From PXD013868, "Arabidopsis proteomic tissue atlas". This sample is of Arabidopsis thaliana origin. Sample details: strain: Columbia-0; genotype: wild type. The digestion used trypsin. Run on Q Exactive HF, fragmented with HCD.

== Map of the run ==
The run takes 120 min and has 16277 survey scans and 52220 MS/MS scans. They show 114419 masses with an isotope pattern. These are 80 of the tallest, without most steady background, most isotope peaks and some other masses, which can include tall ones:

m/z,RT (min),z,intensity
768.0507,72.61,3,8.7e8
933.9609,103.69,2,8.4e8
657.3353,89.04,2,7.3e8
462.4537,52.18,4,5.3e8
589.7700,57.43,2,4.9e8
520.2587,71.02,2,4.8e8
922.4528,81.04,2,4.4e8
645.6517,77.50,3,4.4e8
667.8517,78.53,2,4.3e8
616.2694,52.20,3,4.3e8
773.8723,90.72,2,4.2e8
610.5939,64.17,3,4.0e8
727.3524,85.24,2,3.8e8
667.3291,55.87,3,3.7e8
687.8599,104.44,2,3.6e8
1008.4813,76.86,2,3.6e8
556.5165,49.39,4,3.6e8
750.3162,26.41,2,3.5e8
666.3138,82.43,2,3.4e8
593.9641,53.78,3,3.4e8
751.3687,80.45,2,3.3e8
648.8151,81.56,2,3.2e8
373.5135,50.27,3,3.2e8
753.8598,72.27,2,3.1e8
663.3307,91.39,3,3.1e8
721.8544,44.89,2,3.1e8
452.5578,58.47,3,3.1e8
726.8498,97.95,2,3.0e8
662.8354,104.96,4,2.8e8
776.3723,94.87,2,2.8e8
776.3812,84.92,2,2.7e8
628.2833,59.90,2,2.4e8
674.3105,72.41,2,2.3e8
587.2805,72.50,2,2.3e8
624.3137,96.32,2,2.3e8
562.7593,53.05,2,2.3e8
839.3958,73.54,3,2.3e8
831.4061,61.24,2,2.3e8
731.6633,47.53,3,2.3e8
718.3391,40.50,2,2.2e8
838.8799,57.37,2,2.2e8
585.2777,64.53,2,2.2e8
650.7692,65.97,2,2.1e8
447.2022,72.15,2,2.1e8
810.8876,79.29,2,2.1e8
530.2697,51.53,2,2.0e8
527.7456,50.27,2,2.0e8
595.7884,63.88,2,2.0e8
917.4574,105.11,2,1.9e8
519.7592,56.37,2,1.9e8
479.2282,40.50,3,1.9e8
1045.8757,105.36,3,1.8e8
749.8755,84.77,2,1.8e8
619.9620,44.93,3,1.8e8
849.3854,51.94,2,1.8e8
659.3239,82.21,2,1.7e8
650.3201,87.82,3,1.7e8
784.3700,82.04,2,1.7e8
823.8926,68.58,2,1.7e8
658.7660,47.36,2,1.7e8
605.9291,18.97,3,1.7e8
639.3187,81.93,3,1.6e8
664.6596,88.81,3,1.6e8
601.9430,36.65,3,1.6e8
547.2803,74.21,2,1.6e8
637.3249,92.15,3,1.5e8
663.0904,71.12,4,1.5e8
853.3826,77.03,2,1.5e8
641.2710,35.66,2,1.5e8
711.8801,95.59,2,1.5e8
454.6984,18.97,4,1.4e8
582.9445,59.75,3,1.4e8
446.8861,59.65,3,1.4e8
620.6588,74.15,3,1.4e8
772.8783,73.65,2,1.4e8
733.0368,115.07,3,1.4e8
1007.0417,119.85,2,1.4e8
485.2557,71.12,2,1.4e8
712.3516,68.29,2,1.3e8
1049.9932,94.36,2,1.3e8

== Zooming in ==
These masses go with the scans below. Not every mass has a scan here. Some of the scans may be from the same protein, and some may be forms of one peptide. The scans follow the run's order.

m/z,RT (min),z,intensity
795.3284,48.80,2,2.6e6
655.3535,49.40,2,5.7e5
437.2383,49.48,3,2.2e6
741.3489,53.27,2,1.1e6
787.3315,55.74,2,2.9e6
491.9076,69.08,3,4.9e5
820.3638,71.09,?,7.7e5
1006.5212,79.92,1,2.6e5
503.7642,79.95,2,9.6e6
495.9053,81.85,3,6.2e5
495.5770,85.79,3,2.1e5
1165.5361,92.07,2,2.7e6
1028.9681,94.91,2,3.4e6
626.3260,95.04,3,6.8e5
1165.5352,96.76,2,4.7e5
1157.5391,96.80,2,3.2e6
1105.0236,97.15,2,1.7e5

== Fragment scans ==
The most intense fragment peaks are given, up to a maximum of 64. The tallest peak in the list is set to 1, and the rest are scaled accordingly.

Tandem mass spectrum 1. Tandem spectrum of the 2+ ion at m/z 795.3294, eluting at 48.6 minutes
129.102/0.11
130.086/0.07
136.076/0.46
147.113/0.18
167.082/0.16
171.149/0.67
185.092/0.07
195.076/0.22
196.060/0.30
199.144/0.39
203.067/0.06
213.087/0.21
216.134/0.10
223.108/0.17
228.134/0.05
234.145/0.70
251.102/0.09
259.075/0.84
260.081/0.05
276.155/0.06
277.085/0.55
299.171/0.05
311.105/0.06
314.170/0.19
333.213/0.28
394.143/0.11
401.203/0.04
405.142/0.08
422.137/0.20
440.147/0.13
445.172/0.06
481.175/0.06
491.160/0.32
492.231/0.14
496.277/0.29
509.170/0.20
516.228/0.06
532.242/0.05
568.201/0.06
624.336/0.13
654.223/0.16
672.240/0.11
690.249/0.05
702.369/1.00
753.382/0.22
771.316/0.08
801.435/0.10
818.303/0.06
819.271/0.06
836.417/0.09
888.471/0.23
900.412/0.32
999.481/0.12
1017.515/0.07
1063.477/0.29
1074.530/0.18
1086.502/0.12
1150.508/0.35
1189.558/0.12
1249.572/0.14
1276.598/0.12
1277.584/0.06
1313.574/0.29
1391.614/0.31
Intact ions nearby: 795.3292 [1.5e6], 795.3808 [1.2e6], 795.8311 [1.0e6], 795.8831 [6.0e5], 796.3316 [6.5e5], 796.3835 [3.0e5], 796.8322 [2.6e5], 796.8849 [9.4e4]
Peak assignments: 129.102 = y1-18, 130.086 = y1-17, 136.076 = imm. Y, 147.113 = y1, 213.087 = b2-64, 216.134 = y2-18, 223.108 = YS-28 internal, 234.145 = y2, 251.102 = YS internal, 259.075 = b2-18, 277.085 = b2, 311.105 = M(ox)Y internal, 333.213 = y3, 405.142 = M(ox)EQ internal, 422.137 = b3-18, 440.147 = b3, 496.277 = y4, 509.170 = b4-18, 532.242 = y8^2, 624.336 = y5, 672.240 = b5-18, 690.249 = b5, 753.382 = y6, 819.271 = b6-18, 836.417 = y7-64, 900.412 = y7, 999.481 = y8-64, 1063.477 = y8, 1150.508 = y9, 1249.572 = y10-64, 1313.574 = y10
Call: EM(ox)YSYM(ox)EQYVSK, probability 99%

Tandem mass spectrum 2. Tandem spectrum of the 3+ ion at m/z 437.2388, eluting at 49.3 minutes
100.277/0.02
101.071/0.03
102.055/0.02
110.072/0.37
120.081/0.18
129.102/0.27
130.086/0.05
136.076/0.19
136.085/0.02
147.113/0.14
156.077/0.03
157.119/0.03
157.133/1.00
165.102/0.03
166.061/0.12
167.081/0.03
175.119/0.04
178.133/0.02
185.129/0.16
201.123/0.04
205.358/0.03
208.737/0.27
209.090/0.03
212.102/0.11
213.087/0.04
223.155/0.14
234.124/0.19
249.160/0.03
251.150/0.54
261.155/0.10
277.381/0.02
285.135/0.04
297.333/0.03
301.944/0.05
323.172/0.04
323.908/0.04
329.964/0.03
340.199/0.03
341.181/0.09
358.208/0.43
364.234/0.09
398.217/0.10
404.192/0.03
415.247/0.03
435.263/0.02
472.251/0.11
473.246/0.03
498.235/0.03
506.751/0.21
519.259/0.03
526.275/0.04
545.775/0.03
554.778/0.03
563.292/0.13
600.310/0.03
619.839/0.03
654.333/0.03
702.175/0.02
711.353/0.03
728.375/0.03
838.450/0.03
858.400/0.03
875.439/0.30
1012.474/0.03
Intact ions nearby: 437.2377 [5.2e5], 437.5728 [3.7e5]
Peak assignments: 101.071 = imm. Q, 110.072 = imm. H, 120.081 = imm. F, 129.102 = y1-18, 130.086 = y1-17, 147.113 = y1, 157.133 = a2, 185.129 = b2, 212.102 = NP internal, 223.155 = LH-28 internal, 251.150 = LH internal, 261.155 = y2, 285.135 = HF internal, 340.199 = y3-18, 341.181 = y3-17, 358.208 = y3, 364.234 = LLH internal, 398.217 = LHF internal, 404.192 = FQQ internal, 435.263 = b4, 472.251 = y4, 498.235 = y8-17^2, 506.751 = y8^2, 526.275 = LHFQ internal, 554.778 = y9-17^2, 563.292 = y9^2, 600.310 = y5, 619.839 = y10^2, 711.353 = y6-17, 728.375 = y6, 838.450 = b7, 858.400 = y7-17, 875.439 = y7
Call: ALLHFQQNPNK, probability 99%

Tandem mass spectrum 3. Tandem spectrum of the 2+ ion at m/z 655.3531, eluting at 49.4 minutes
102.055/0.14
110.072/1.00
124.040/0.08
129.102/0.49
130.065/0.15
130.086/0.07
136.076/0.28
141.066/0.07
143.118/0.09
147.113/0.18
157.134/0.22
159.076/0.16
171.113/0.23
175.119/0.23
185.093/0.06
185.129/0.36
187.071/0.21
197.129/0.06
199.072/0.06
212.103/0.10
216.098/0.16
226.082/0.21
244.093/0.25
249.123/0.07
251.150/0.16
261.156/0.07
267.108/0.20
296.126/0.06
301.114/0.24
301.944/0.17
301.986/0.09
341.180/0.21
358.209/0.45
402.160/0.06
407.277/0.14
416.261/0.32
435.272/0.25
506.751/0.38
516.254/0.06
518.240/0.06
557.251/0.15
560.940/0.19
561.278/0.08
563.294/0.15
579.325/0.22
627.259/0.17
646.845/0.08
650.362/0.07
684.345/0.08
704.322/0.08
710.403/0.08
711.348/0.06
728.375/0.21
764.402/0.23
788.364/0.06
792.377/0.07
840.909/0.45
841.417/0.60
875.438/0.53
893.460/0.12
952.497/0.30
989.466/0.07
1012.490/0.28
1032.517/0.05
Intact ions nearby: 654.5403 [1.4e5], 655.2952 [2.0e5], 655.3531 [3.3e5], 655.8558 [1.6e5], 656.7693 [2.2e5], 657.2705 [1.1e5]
The same neutral mass as scan 2, at another charge and at about the same time. Shared peaks include scan 2's b4, y1, y2, y3, y6, y7, y8^2 and y9^2.
Peak assignments: 110.072 = imm. H, 129.102 = y1-18, 130.086 = y1-17, 147.113 = y1, 157.134 = a2, 185.129 = b2, 212.103 = NP internal, 251.150 = LH internal, 261.156 = y2, 341.180 = y3-17, 358.209 = y3, 407.277 = a4, 435.272 = b4, 506.751 = y8^2, 518.240 = FQQN internal, 563.294 = y9^2, 646.845 = parent-17^2, 710.403 = b6, 711.348 = y6-17, 728.375 = y6, 875.438 = y7, 952.497 = b8, 1012.490 = y8, 1032.517 = b9-17
Call: ALLHFQQNPNK, probability 99%

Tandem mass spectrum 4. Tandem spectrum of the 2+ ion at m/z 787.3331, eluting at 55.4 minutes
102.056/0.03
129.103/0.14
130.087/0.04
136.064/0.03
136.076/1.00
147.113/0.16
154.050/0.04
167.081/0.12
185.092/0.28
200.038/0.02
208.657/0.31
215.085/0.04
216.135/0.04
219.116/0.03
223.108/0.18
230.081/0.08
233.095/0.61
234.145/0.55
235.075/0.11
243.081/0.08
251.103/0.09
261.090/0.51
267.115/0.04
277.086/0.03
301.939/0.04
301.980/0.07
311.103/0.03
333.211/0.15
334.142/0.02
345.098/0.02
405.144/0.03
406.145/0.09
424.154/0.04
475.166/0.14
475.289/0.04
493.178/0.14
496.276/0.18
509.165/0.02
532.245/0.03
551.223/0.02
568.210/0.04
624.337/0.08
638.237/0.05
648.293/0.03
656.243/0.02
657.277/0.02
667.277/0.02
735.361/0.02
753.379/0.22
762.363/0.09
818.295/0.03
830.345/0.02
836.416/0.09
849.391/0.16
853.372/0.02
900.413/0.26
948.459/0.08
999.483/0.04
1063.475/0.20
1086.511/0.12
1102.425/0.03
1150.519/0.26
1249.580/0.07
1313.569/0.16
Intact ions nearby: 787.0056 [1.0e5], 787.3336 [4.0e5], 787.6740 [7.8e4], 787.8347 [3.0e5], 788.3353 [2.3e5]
Compared with scan 1, the neutral mass is about 15.99 Da lighter. Recurring here: that scan's y4, y5, y6, y7, y8, y8^2, y9 and y10. Shifted by that mass: that scan's b2 to 261.090, b3 to 424.154.
Peak assignments: 102.056 = a1, 129.103 = y1-18, 130.087 = y1-17, 136.076 = imm. Y, 147.113 = y1, 216.135 = y2-18, 223.108 = YS-28 internal, 233.095 = a2, 234.145 = y2, 243.081 = b2-18, 251.103 = YS internal, 261.090 = b2, 277.086 = M(ox)E internal, 311.103 = YM(ox) internal, 333.211 = y3, 405.144 = M(ox)EQ internal, 406.145 = b3-18, 424.154 = b3, 493.178 = b4-18, 496.276 = y4, 532.245 = y8^2, 568.210 = YM(ox)EQ internal, 624.337 = y5, 656.243 = b5-18, 735.361 = y6-18, 753.379 = y6, 836.416 = y7-64, 900.413 = y7, 999.483 = y8-64, 1063.475 = y8, 1086.511 = y9-64, 1150.519 = y9, 1249.580 = y10-64, 1313.569 = y10
Call: EMYSYM(ox)EQYVSK, probability 99%

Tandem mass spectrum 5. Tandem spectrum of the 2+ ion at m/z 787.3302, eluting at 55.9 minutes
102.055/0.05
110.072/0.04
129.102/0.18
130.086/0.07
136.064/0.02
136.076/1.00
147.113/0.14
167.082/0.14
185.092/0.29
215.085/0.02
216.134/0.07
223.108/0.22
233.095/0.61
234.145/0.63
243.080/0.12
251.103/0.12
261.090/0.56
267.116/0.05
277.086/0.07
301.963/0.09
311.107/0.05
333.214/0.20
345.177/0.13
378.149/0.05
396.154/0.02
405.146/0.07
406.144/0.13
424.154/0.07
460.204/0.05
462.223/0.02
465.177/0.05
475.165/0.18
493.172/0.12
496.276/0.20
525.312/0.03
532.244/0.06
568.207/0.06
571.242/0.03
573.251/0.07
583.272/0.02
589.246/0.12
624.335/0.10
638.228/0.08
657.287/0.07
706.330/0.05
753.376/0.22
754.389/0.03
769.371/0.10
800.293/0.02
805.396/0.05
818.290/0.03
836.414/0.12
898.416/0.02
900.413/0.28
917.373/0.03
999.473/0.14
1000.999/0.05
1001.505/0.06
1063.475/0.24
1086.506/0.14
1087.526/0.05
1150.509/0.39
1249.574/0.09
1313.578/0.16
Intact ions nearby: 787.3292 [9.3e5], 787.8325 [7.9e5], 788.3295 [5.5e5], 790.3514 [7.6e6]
Same precursor as scan 4. The peaks in common include scan 4's y4, y5, y6, y7, y8, y8^2, y9 and y10.
Peak assignments: 102.055 = a1, 129.102 = y1-18, 130.086 = y1-17, 136.076 = imm. Y, 147.113 = y1, 216.134 = y2-18, 223.108 = YS-28 internal, 233.095 = a2, 234.145 = y2, 243.080 = b2-18, 251.103 = YS internal, 261.090 = b2, 277.086 = M(ox)E internal, 311.107 = YM(ox) internal, 333.214 = y3, 405.146 = M(ox)EQ internal, 406.144 = b3-18, 424.154 = b3, 493.172 = b4-18, 496.276 = y4, 532.244 = y8^2, 568.207 = YM(ox)EQ internal, 624.335 = y5, 657.287 = y10^2, 753.376 = y6, 836.414 = y7-64, 900.413 = y7, 999.473 = y8-64, 1063.475 = y8, 1086.506 = y9-64, 1150.509 = y9, 1249.574 = y10-64, 1313.578 = y10
Call: EMYSYM(ox)EQYVSK, probability 99%

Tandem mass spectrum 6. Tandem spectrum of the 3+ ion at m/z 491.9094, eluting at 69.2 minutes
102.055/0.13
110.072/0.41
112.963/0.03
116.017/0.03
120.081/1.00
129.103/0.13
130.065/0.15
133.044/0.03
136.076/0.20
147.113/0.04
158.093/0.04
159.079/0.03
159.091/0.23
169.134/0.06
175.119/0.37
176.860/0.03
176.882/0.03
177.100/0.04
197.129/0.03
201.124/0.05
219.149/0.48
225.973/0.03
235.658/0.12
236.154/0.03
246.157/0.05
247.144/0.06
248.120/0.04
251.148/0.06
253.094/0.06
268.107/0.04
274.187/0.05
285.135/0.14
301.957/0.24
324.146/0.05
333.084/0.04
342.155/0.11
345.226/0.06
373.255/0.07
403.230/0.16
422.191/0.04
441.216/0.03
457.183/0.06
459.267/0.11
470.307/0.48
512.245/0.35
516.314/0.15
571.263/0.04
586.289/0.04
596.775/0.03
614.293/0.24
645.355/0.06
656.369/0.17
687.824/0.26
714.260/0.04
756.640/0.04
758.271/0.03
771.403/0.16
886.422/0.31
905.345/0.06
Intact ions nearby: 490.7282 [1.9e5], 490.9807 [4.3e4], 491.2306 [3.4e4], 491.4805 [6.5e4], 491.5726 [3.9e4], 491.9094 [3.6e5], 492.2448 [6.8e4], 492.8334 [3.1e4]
Peak assignments: 102.055 = imm. E, 110.072 = imm. H, 120.081 = imm. F, 158.093 = y1-17, 169.134 = PV-28 internal, 175.119 = y1, 197.129 = PV internal, 219.149 = a2, 235.658 = y4^2, 247.144 = b2, 253.094 = HD internal, 274.187 = y2, 285.135 = FH internal, 342.155 = GFH internal, 373.255 = y3, 457.183 = GFHD internal, 470.307 = y4, 512.245 = y9^2, 614.293 = y11^2, 656.369 = y6, 687.824 = y12^2, 771.403 = y7, 886.422 = y8
Call: VFGFHDDGEPVVR, probability 99%

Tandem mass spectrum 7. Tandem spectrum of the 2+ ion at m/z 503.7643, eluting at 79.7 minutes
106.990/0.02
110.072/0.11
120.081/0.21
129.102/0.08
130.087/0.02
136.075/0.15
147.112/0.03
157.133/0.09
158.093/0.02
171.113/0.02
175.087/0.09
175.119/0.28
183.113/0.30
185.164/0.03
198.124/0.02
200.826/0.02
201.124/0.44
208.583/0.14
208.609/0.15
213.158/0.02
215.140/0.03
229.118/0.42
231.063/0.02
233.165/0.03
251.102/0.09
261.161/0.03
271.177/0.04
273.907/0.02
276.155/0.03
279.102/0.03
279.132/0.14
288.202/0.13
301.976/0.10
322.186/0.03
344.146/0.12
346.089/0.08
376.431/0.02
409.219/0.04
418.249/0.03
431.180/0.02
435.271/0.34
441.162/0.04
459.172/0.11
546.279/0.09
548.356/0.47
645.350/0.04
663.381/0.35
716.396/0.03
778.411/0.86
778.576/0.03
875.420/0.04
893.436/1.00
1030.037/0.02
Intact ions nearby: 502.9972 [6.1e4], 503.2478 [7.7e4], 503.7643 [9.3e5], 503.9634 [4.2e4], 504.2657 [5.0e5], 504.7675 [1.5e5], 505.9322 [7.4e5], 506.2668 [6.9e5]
Peak assignments: 120.081 = imm. F, 158.093 = y1-17, 175.119 = y1, 201.124 = a2, 229.118 = b2, 231.063 = DD internal, 233.165 = LF-28 internal, 261.161 = LF internal, 271.177 = y2-17, 288.202 = y2, 344.146 = b3, 346.089 = DDD internal, 418.249 = y3-17, 431.180 = a4, 435.271 = y3, 441.162 = b4-18, 459.172 = b4, 548.356 = y4, 663.381 = y5, 778.411 = y6, 875.420 = y7-18, 893.436 = y7
Call: LDDDLFIR, probability 99%

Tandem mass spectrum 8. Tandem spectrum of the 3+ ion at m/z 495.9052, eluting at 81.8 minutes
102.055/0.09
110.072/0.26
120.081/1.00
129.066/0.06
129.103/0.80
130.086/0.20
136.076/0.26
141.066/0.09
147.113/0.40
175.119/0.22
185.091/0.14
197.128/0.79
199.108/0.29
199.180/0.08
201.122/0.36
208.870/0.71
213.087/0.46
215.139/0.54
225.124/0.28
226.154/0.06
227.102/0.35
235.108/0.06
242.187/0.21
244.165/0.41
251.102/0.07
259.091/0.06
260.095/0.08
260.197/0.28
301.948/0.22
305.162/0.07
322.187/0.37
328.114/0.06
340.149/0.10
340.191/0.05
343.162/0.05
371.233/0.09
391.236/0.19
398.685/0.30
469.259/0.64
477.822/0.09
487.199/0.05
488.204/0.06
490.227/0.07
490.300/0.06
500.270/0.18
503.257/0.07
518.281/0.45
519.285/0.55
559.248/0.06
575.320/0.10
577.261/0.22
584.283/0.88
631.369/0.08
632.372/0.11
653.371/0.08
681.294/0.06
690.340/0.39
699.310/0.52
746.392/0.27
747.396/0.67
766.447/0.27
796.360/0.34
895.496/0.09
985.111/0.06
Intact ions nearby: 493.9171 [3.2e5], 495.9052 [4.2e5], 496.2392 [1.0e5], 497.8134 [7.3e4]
Peak assignments: 102.055 = imm. E, 120.081 = imm. F, 175.119 = y1, 242.187 = b2, 305.162 = y2-17, 322.187 = y2, 328.114 = DPD internal, 398.685 = y6^2, 469.259 = y3, 490.227 = parent-17^3, 575.320 = b5, 584.283 = y4, 681.294 = y5-18, 690.340 = b6, 699.310 = y5, 796.360 = y6
Call: IKGEFDPDN(deam)FFR, probability 99%

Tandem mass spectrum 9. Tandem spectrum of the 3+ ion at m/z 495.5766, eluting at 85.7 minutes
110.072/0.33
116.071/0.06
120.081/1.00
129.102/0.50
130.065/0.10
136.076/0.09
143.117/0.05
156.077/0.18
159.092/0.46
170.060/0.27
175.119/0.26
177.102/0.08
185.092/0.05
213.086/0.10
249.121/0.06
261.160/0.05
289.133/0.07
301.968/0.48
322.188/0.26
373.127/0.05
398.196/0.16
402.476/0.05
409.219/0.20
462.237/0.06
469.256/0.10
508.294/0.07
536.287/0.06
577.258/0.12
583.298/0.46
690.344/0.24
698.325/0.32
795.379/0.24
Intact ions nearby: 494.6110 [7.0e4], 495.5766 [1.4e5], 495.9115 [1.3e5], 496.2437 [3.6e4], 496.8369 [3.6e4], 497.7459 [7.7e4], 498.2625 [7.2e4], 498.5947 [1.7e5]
Relative to scan 8, the neutral mass is about 0.99 Da lighter. The peaks in common include that scan's b6, y1, y2 and y3. Moved by the same mass, divided by the ion's charge: scan 8's y4 to 583.298, y5 to 698.325, y6 to 795.379, y6^2 to 398.196.
Peak assignments: 120.081 = imm. F, 175.119 = y1, 185.092 = DP-28 internal, 213.086 = DP internal, 322.188 = y2, 398.196 = y6^2, 462.237 = KGEF internal, 469.256 = y3, 583.298 = y4, 690.344 = b6, 698.325 = y5, 795.379 = y6
Call: IKGEFDPDNFFR, probability 99%

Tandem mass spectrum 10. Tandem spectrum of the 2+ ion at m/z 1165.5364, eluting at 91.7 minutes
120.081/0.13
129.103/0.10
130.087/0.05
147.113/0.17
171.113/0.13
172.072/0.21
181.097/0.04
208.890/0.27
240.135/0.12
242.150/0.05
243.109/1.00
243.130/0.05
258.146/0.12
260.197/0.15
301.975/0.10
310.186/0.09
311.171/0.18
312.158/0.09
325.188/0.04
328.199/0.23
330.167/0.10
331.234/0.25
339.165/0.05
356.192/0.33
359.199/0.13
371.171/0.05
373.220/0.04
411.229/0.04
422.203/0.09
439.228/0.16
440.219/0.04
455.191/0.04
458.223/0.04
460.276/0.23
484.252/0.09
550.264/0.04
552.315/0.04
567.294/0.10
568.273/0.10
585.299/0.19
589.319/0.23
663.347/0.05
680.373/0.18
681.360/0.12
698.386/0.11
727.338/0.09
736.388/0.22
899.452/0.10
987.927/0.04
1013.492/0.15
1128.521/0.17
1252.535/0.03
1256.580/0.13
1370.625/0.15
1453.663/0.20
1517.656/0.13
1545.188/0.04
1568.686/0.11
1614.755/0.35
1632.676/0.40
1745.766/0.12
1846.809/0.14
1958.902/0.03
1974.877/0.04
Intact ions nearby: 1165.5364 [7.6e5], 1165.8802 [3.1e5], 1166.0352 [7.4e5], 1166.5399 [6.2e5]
Peak assignments: 120.081 = imm. F, 129.103 = y1-18, 130.087 = y1-17, 147.113 = y1, 172.072 = b2, 242.150 = IQ internal, 243.109 = b3, 260.197 = y2, 312.158 = TID-18 internal, 328.199 = a4, 330.167 = TID internal, 331.234 = y3, 339.165 = b4-17, 356.192 = b4, 458.223 = QTID internal, 460.276 = y4, 484.252 = b5, 567.294 = b6-18, 568.273 = b6-17, 585.299 = b6, 589.319 = y5, 680.373 = b7-18, 681.360 = b7-17, 698.386 = b7, 736.388 = y6, 899.452 = y7, 1013.492 = y8, 1128.521 = y9, 1256.580 = y10, 1370.625 = y11, 1453.663 = y12-64, 1517.656 = y12, 1568.686 = y13-64, 1632.676 = y13, 1745.766 = y14, 1846.809 = y15, 1974.877 = y16
Call: GNAIQTIDM(ox)NQDNYFEEALK, probability 99%

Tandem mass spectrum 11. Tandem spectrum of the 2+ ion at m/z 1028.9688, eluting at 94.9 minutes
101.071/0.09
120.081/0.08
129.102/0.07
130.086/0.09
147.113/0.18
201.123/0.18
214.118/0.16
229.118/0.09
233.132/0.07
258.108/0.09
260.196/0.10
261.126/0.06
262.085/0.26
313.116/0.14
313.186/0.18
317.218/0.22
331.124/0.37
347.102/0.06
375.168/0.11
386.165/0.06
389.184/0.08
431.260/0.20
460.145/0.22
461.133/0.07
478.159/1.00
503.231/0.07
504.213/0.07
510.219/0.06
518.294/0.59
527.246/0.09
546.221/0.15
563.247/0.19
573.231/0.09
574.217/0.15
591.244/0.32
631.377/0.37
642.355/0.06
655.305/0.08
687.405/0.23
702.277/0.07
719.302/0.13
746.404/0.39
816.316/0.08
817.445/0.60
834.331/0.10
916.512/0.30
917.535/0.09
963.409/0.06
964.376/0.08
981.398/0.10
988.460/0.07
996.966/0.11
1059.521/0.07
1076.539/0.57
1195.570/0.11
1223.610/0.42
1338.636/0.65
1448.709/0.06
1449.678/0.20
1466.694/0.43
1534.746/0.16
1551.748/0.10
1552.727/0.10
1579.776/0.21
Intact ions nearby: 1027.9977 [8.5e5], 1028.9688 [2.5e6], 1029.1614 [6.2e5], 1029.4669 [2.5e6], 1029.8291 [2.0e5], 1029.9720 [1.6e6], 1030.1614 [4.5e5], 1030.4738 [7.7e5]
Peak assignments: 101.071 = imm. Q, 120.081 = imm. F, 129.102 = y1-18, 130.086 = y1-17, 147.113 = y1, 201.123 = LS internal, 229.118 = DL internal, 233.132 = M(ox)L-28 internal, 260.196 = y2, 261.126 = M(ox)L internal, 262.085 = NM(ox) internal, 313.116 = b3-18, 317.218 = y3, 331.124 = b3, 375.168 = NM(ox)L internal, 389.184 = M(ox)LQ internal, 431.260 = y4, 460.145 = b4-18, 461.133 = b4-17, 478.159 = b4, 503.231 = NM(ox)LQ internal, 504.213 = M(ox)LQD internal, 518.294 = y5, 527.246 = b5-64, 563.247 = a5, 573.231 = b5-18, 574.217 = b5-17, 591.244 = b5, 631.377 = y6, 655.305 = b6-64, 702.277 = b6-17, 719.302 = b6, 746.404 = y7, 816.316 = b7-18, 817.445 = y8, 834.331 = b7, 916.512 = y9, 964.376 = b8-17, 981.398 = b8, 996.966 = parent-64^2, 1059.521 = y10-17, 1076.539 = y10, 1223.610 = y11, 1338.636 = y12, 1449.678 = y13-17, 1466.694 = y13, 1579.776 = y14
Call: DTNM(ox)LQDFC(cam)VADLSNGLK, probability 99%

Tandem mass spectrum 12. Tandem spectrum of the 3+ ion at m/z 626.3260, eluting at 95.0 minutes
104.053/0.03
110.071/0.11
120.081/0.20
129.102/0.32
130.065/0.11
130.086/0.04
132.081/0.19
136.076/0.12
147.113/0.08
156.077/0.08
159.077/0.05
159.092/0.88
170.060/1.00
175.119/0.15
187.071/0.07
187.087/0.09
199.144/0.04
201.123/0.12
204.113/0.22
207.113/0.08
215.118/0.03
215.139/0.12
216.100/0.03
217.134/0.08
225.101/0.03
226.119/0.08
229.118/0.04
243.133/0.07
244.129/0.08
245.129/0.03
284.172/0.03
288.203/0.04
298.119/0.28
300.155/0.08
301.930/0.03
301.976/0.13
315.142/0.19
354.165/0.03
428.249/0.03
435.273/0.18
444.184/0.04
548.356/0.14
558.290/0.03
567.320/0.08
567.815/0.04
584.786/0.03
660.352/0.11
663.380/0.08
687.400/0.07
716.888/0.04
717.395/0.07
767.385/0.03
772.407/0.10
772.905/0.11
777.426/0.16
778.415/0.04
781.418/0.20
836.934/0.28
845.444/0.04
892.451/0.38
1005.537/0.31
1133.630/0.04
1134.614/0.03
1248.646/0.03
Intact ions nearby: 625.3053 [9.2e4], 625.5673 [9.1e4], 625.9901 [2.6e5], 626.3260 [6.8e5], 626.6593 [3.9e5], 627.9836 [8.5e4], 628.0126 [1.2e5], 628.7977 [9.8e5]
Peak assignments: 120.081 = imm. F, 159.077 = AD-28 internal, 159.092 = imm. W, 175.119 = y1, 187.071 = AD internal, 201.123 = ID-28 internal, 215.139 = EI-28 internal, 229.118 = ID internal, 243.133 = EI internal, 244.129 = DK internal, 288.203 = y2, 298.119 = b2-17, 300.155 = IAD internal, 315.142 = b2, 428.249 = IADK internal, 435.273 = y3, 444.184 = b3, 548.356 = y4, 567.320 = y9^2, 660.352 = y11^2, 663.380 = y5, 716.888 = y12^2, 717.395 = y12^2 isotope, 772.407 = y13-18^2, 772.905 = y13-17^2, 777.426 = y6, 781.418 = y13^2, 836.934 = y14-17^2, 845.444 = y14^2, 892.451 = y7, 1005.537 = y8, 1133.630 = y9
Call: WQEIADKIDNDLFIR selected as M+1, probability 90%

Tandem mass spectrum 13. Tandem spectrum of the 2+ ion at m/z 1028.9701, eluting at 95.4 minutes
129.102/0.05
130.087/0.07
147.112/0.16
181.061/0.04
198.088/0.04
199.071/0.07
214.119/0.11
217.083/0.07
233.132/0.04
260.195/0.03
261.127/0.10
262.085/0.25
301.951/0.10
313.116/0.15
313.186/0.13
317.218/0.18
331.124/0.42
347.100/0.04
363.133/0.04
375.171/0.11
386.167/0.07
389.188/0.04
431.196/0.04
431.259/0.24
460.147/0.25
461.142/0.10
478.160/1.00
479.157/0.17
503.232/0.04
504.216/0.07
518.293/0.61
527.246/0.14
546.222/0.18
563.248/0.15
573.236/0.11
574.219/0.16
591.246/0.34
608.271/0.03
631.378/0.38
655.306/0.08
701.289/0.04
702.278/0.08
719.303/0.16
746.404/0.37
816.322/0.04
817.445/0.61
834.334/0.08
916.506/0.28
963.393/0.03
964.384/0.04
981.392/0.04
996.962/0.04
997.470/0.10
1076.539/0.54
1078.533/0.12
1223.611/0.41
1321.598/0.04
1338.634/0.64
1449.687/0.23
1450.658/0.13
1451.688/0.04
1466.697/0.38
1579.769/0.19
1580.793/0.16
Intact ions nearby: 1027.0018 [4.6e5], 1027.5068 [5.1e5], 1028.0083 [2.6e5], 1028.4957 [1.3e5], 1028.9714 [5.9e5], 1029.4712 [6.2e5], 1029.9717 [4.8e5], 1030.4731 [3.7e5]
Same precursor as scan 11. The peaks in common include that scan's y7, y8, y9, y10, y11, y12, y13 and y14.
Peak assignments: 129.102 = y1-18, 130.087 = y1-17, 147.112 = y1, 199.071 = b2-18, 217.083 = b2, 233.132 = M(ox)L-28 internal, 260.195 = y2, 261.127 = M(ox)L internal, 262.085 = NM(ox) internal, 313.116 = b3-18, 317.218 = y3, 331.124 = b3, 363.133 = TNM(ox) internal, 375.171 = NM(ox)L internal, 431.259 = y4, 460.147 = b4-18, 478.160 = b4, 503.232 = NM(ox)LQ internal, 504.216 = M(ox)LQD internal, 518.293 = y5, 527.246 = b5-64, 563.248 = a5, 573.236 = b5-18, 574.219 = b5-17, 591.246 = b5, 631.378 = y6, 655.306 = b6-64, 701.289 = b6-18, 702.278 = b6-17, 719.303 = b6, 746.404 = y7, 816.322 = b7-18, 817.445 = y8, 834.334 = b7, 916.506 = y9, 963.393 = b8-18, 964.384 = b8-17, 981.392 = b8, 1076.539 = y10, 1223.611 = y11, 1321.598 = y12-17, 1338.634 = y12, 1449.687 = y13-17, 1466.697 = y13, 1579.769 = y14
Call: DTNM(ox)LQDFC(cam)VADLSNGLK, probability 99%

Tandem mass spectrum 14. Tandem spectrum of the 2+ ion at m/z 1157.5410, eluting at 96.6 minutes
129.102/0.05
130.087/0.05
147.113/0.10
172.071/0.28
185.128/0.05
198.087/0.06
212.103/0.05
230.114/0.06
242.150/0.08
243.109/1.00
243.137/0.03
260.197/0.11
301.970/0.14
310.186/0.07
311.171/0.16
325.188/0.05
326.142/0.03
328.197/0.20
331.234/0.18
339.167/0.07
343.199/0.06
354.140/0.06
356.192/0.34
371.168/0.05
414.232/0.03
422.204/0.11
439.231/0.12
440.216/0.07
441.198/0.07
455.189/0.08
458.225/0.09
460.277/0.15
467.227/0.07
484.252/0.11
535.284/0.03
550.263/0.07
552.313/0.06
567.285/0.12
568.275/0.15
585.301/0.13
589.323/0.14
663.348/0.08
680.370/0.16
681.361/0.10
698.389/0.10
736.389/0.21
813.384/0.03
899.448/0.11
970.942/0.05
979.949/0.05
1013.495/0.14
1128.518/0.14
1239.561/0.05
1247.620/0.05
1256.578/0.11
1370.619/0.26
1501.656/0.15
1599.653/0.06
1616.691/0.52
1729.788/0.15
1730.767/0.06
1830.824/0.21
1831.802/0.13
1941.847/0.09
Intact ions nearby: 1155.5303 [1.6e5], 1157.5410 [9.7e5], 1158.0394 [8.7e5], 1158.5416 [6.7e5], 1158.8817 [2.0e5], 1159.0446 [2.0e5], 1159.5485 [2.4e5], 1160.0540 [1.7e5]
Against scan 10, the neutral mass is about 15.99 Da lighter. The peaks in common include that scan's y4, y5, y6, y7, y8, y9, y10 and y11. Moved by the same mass: scan 10's y12 to 1501.656, y13 to 1616.691, y14 to 1729.788, y15 to 1830.824.
Peak assignments: 129.102 = y1-18, 130.087 = y1-17, 147.113 = y1, 172.071 = b2, 185.128 = AI internal, 212.103 = QT-18 internal, 230.114 = QT internal, 242.150 = IQ internal, 243.109 = b3, 260.197 = y2, 325.188 = IQT-18 internal, 328.197 = a4, 331.234 = y3, 339.167 = b4-17, 343.199 = IQT internal, 356.192 = b4, 414.232 = AIQT internal, 458.225 = QTID internal, 460.277 = y4, 467.227 = b5-17, 484.252 = b5, 567.285 = b6-18, 568.275 = b6-17, 585.301 = b6, 589.323 = y5, 680.370 = b7-18, 681.361 = b7-17, 698.389 = b7, 736.389 = y6, 899.448 = y7, 970.942 = y16-18^2, 979.949 = y16^2, 1013.495 = y8, 1128.518 = y9, 1239.561 = y10-17, 1256.578 = y10, 1370.619 = y11, 1501.656 = y12, 1599.653 = y13-17, 1616.691 = y13, 1729.788 = y14, 1830.824 = y15, 1941.847 = y16-17
Call: GNAIQTIDMNQDNYFEEALK, probability 99%

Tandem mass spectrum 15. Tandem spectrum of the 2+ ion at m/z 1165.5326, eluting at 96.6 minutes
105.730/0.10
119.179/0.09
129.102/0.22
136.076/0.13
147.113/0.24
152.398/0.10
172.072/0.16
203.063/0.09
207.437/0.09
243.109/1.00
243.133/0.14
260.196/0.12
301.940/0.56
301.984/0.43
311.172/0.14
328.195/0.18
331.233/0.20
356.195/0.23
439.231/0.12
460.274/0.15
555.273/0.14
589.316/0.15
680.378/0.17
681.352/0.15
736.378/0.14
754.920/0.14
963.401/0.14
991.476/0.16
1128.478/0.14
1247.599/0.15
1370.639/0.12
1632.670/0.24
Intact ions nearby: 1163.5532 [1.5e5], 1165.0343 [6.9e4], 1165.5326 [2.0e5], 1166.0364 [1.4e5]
Same precursor as scan 10, but 5 min later. Recurring here: that scan's y1, y2, y3, y4, y5, y6, y11 and y13.
Peak assignments: 129.102 = y1-18, 136.076 = imm. Y, 147.113 = y1, 172.072 = b2, 243.109 = b3, 260.196 = y2, 328.195 = a4, 331.233 = y3, 356.195 = b4, 460.274 = y4, 589.316 = y5, 680.378 = b7-18, 681.352 = b7-17, 736.378 = y6, 1370.639 = y11, 1632.670 = y13
Call: GNAIQTIDM(ox)NQDNYFEEALK, probability 99%

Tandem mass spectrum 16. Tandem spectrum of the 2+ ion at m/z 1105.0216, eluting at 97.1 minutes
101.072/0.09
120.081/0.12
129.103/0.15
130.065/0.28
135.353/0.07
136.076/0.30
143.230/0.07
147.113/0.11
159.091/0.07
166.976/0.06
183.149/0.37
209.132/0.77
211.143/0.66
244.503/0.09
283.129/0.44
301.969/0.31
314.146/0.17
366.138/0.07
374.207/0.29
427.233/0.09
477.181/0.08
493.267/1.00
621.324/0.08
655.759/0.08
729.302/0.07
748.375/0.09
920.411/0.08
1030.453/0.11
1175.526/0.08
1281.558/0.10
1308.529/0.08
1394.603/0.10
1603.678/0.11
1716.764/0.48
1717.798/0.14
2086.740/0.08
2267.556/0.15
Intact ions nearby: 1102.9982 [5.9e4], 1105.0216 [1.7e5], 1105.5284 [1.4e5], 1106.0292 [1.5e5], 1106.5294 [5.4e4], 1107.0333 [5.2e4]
Peak assignments: 136.076 = imm. Y, 159.091 = imm. W, 283.129 = y2, 374.207 = PLY internal, 493.267 = y4, 1030.453 = b9, 1603.678 = b15, 1716.764 = b16
Call: AYVC(cam)ENGHVSGAWTALPLYT, probability 60%

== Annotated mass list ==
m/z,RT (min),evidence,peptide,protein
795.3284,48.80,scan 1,EM(ox)YSYM(ox)EQYVSK,MEE23 (or a close relative)
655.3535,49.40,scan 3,ALLHFQQNPNK,GLP8
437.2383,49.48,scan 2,ALLHFQQNPNK,GLP8
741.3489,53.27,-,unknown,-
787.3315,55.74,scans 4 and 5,EMYSYM(ox)EQYVSK,MEE23 (or a close relative)
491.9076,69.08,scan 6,VFGFHDDGEPVVR,EID1
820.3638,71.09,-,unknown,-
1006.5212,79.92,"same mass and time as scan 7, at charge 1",LDDDLFIR,MEE23
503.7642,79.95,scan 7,LDDDLFIR,MEE23
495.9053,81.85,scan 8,IKGEFDPDN(deam)FFR,MEE23
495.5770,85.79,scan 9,IKGEFDPDNFFR,MEE23
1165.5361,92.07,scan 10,GNAIQTIDM(ox)NQDNYFEEALK,CALS9
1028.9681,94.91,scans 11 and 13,DTNM(ox)LQDFC(cam)VADLSNGLK,GLP8
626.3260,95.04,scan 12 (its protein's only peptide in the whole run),WQEIADKIDNDLFIR selected as M+1,At1g30710 (or a close relative) (rests on one peptide)
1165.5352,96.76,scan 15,GNAIQTIDM(ox)NQDNYFEEALK,CALS9
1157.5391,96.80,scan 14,GNAIQTIDMNQDNYFEEALK,CALS9
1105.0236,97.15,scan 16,AYVC(cam)ENGHVSGAWTALPLYT (uncertain),"EID1, if the peptide is right"

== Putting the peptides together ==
- Scans 1, 4, 5, 7, 8 and 9: 3 peptides of Monolignol oxidoreductase AtBBE-like 15 (MEE23, O64743). These scans cover residues 285-292, 459-470 and 511-522 of its 532 residues. 1 of the peptides could also come from a close relative.
- Scans 2, 3, 11 and 13: 2 peptides of Germin-like protein subfamily 2 member 3 (GLP8, P93000). These scans cover residues 23-40 and 152-162 of its 219 residues.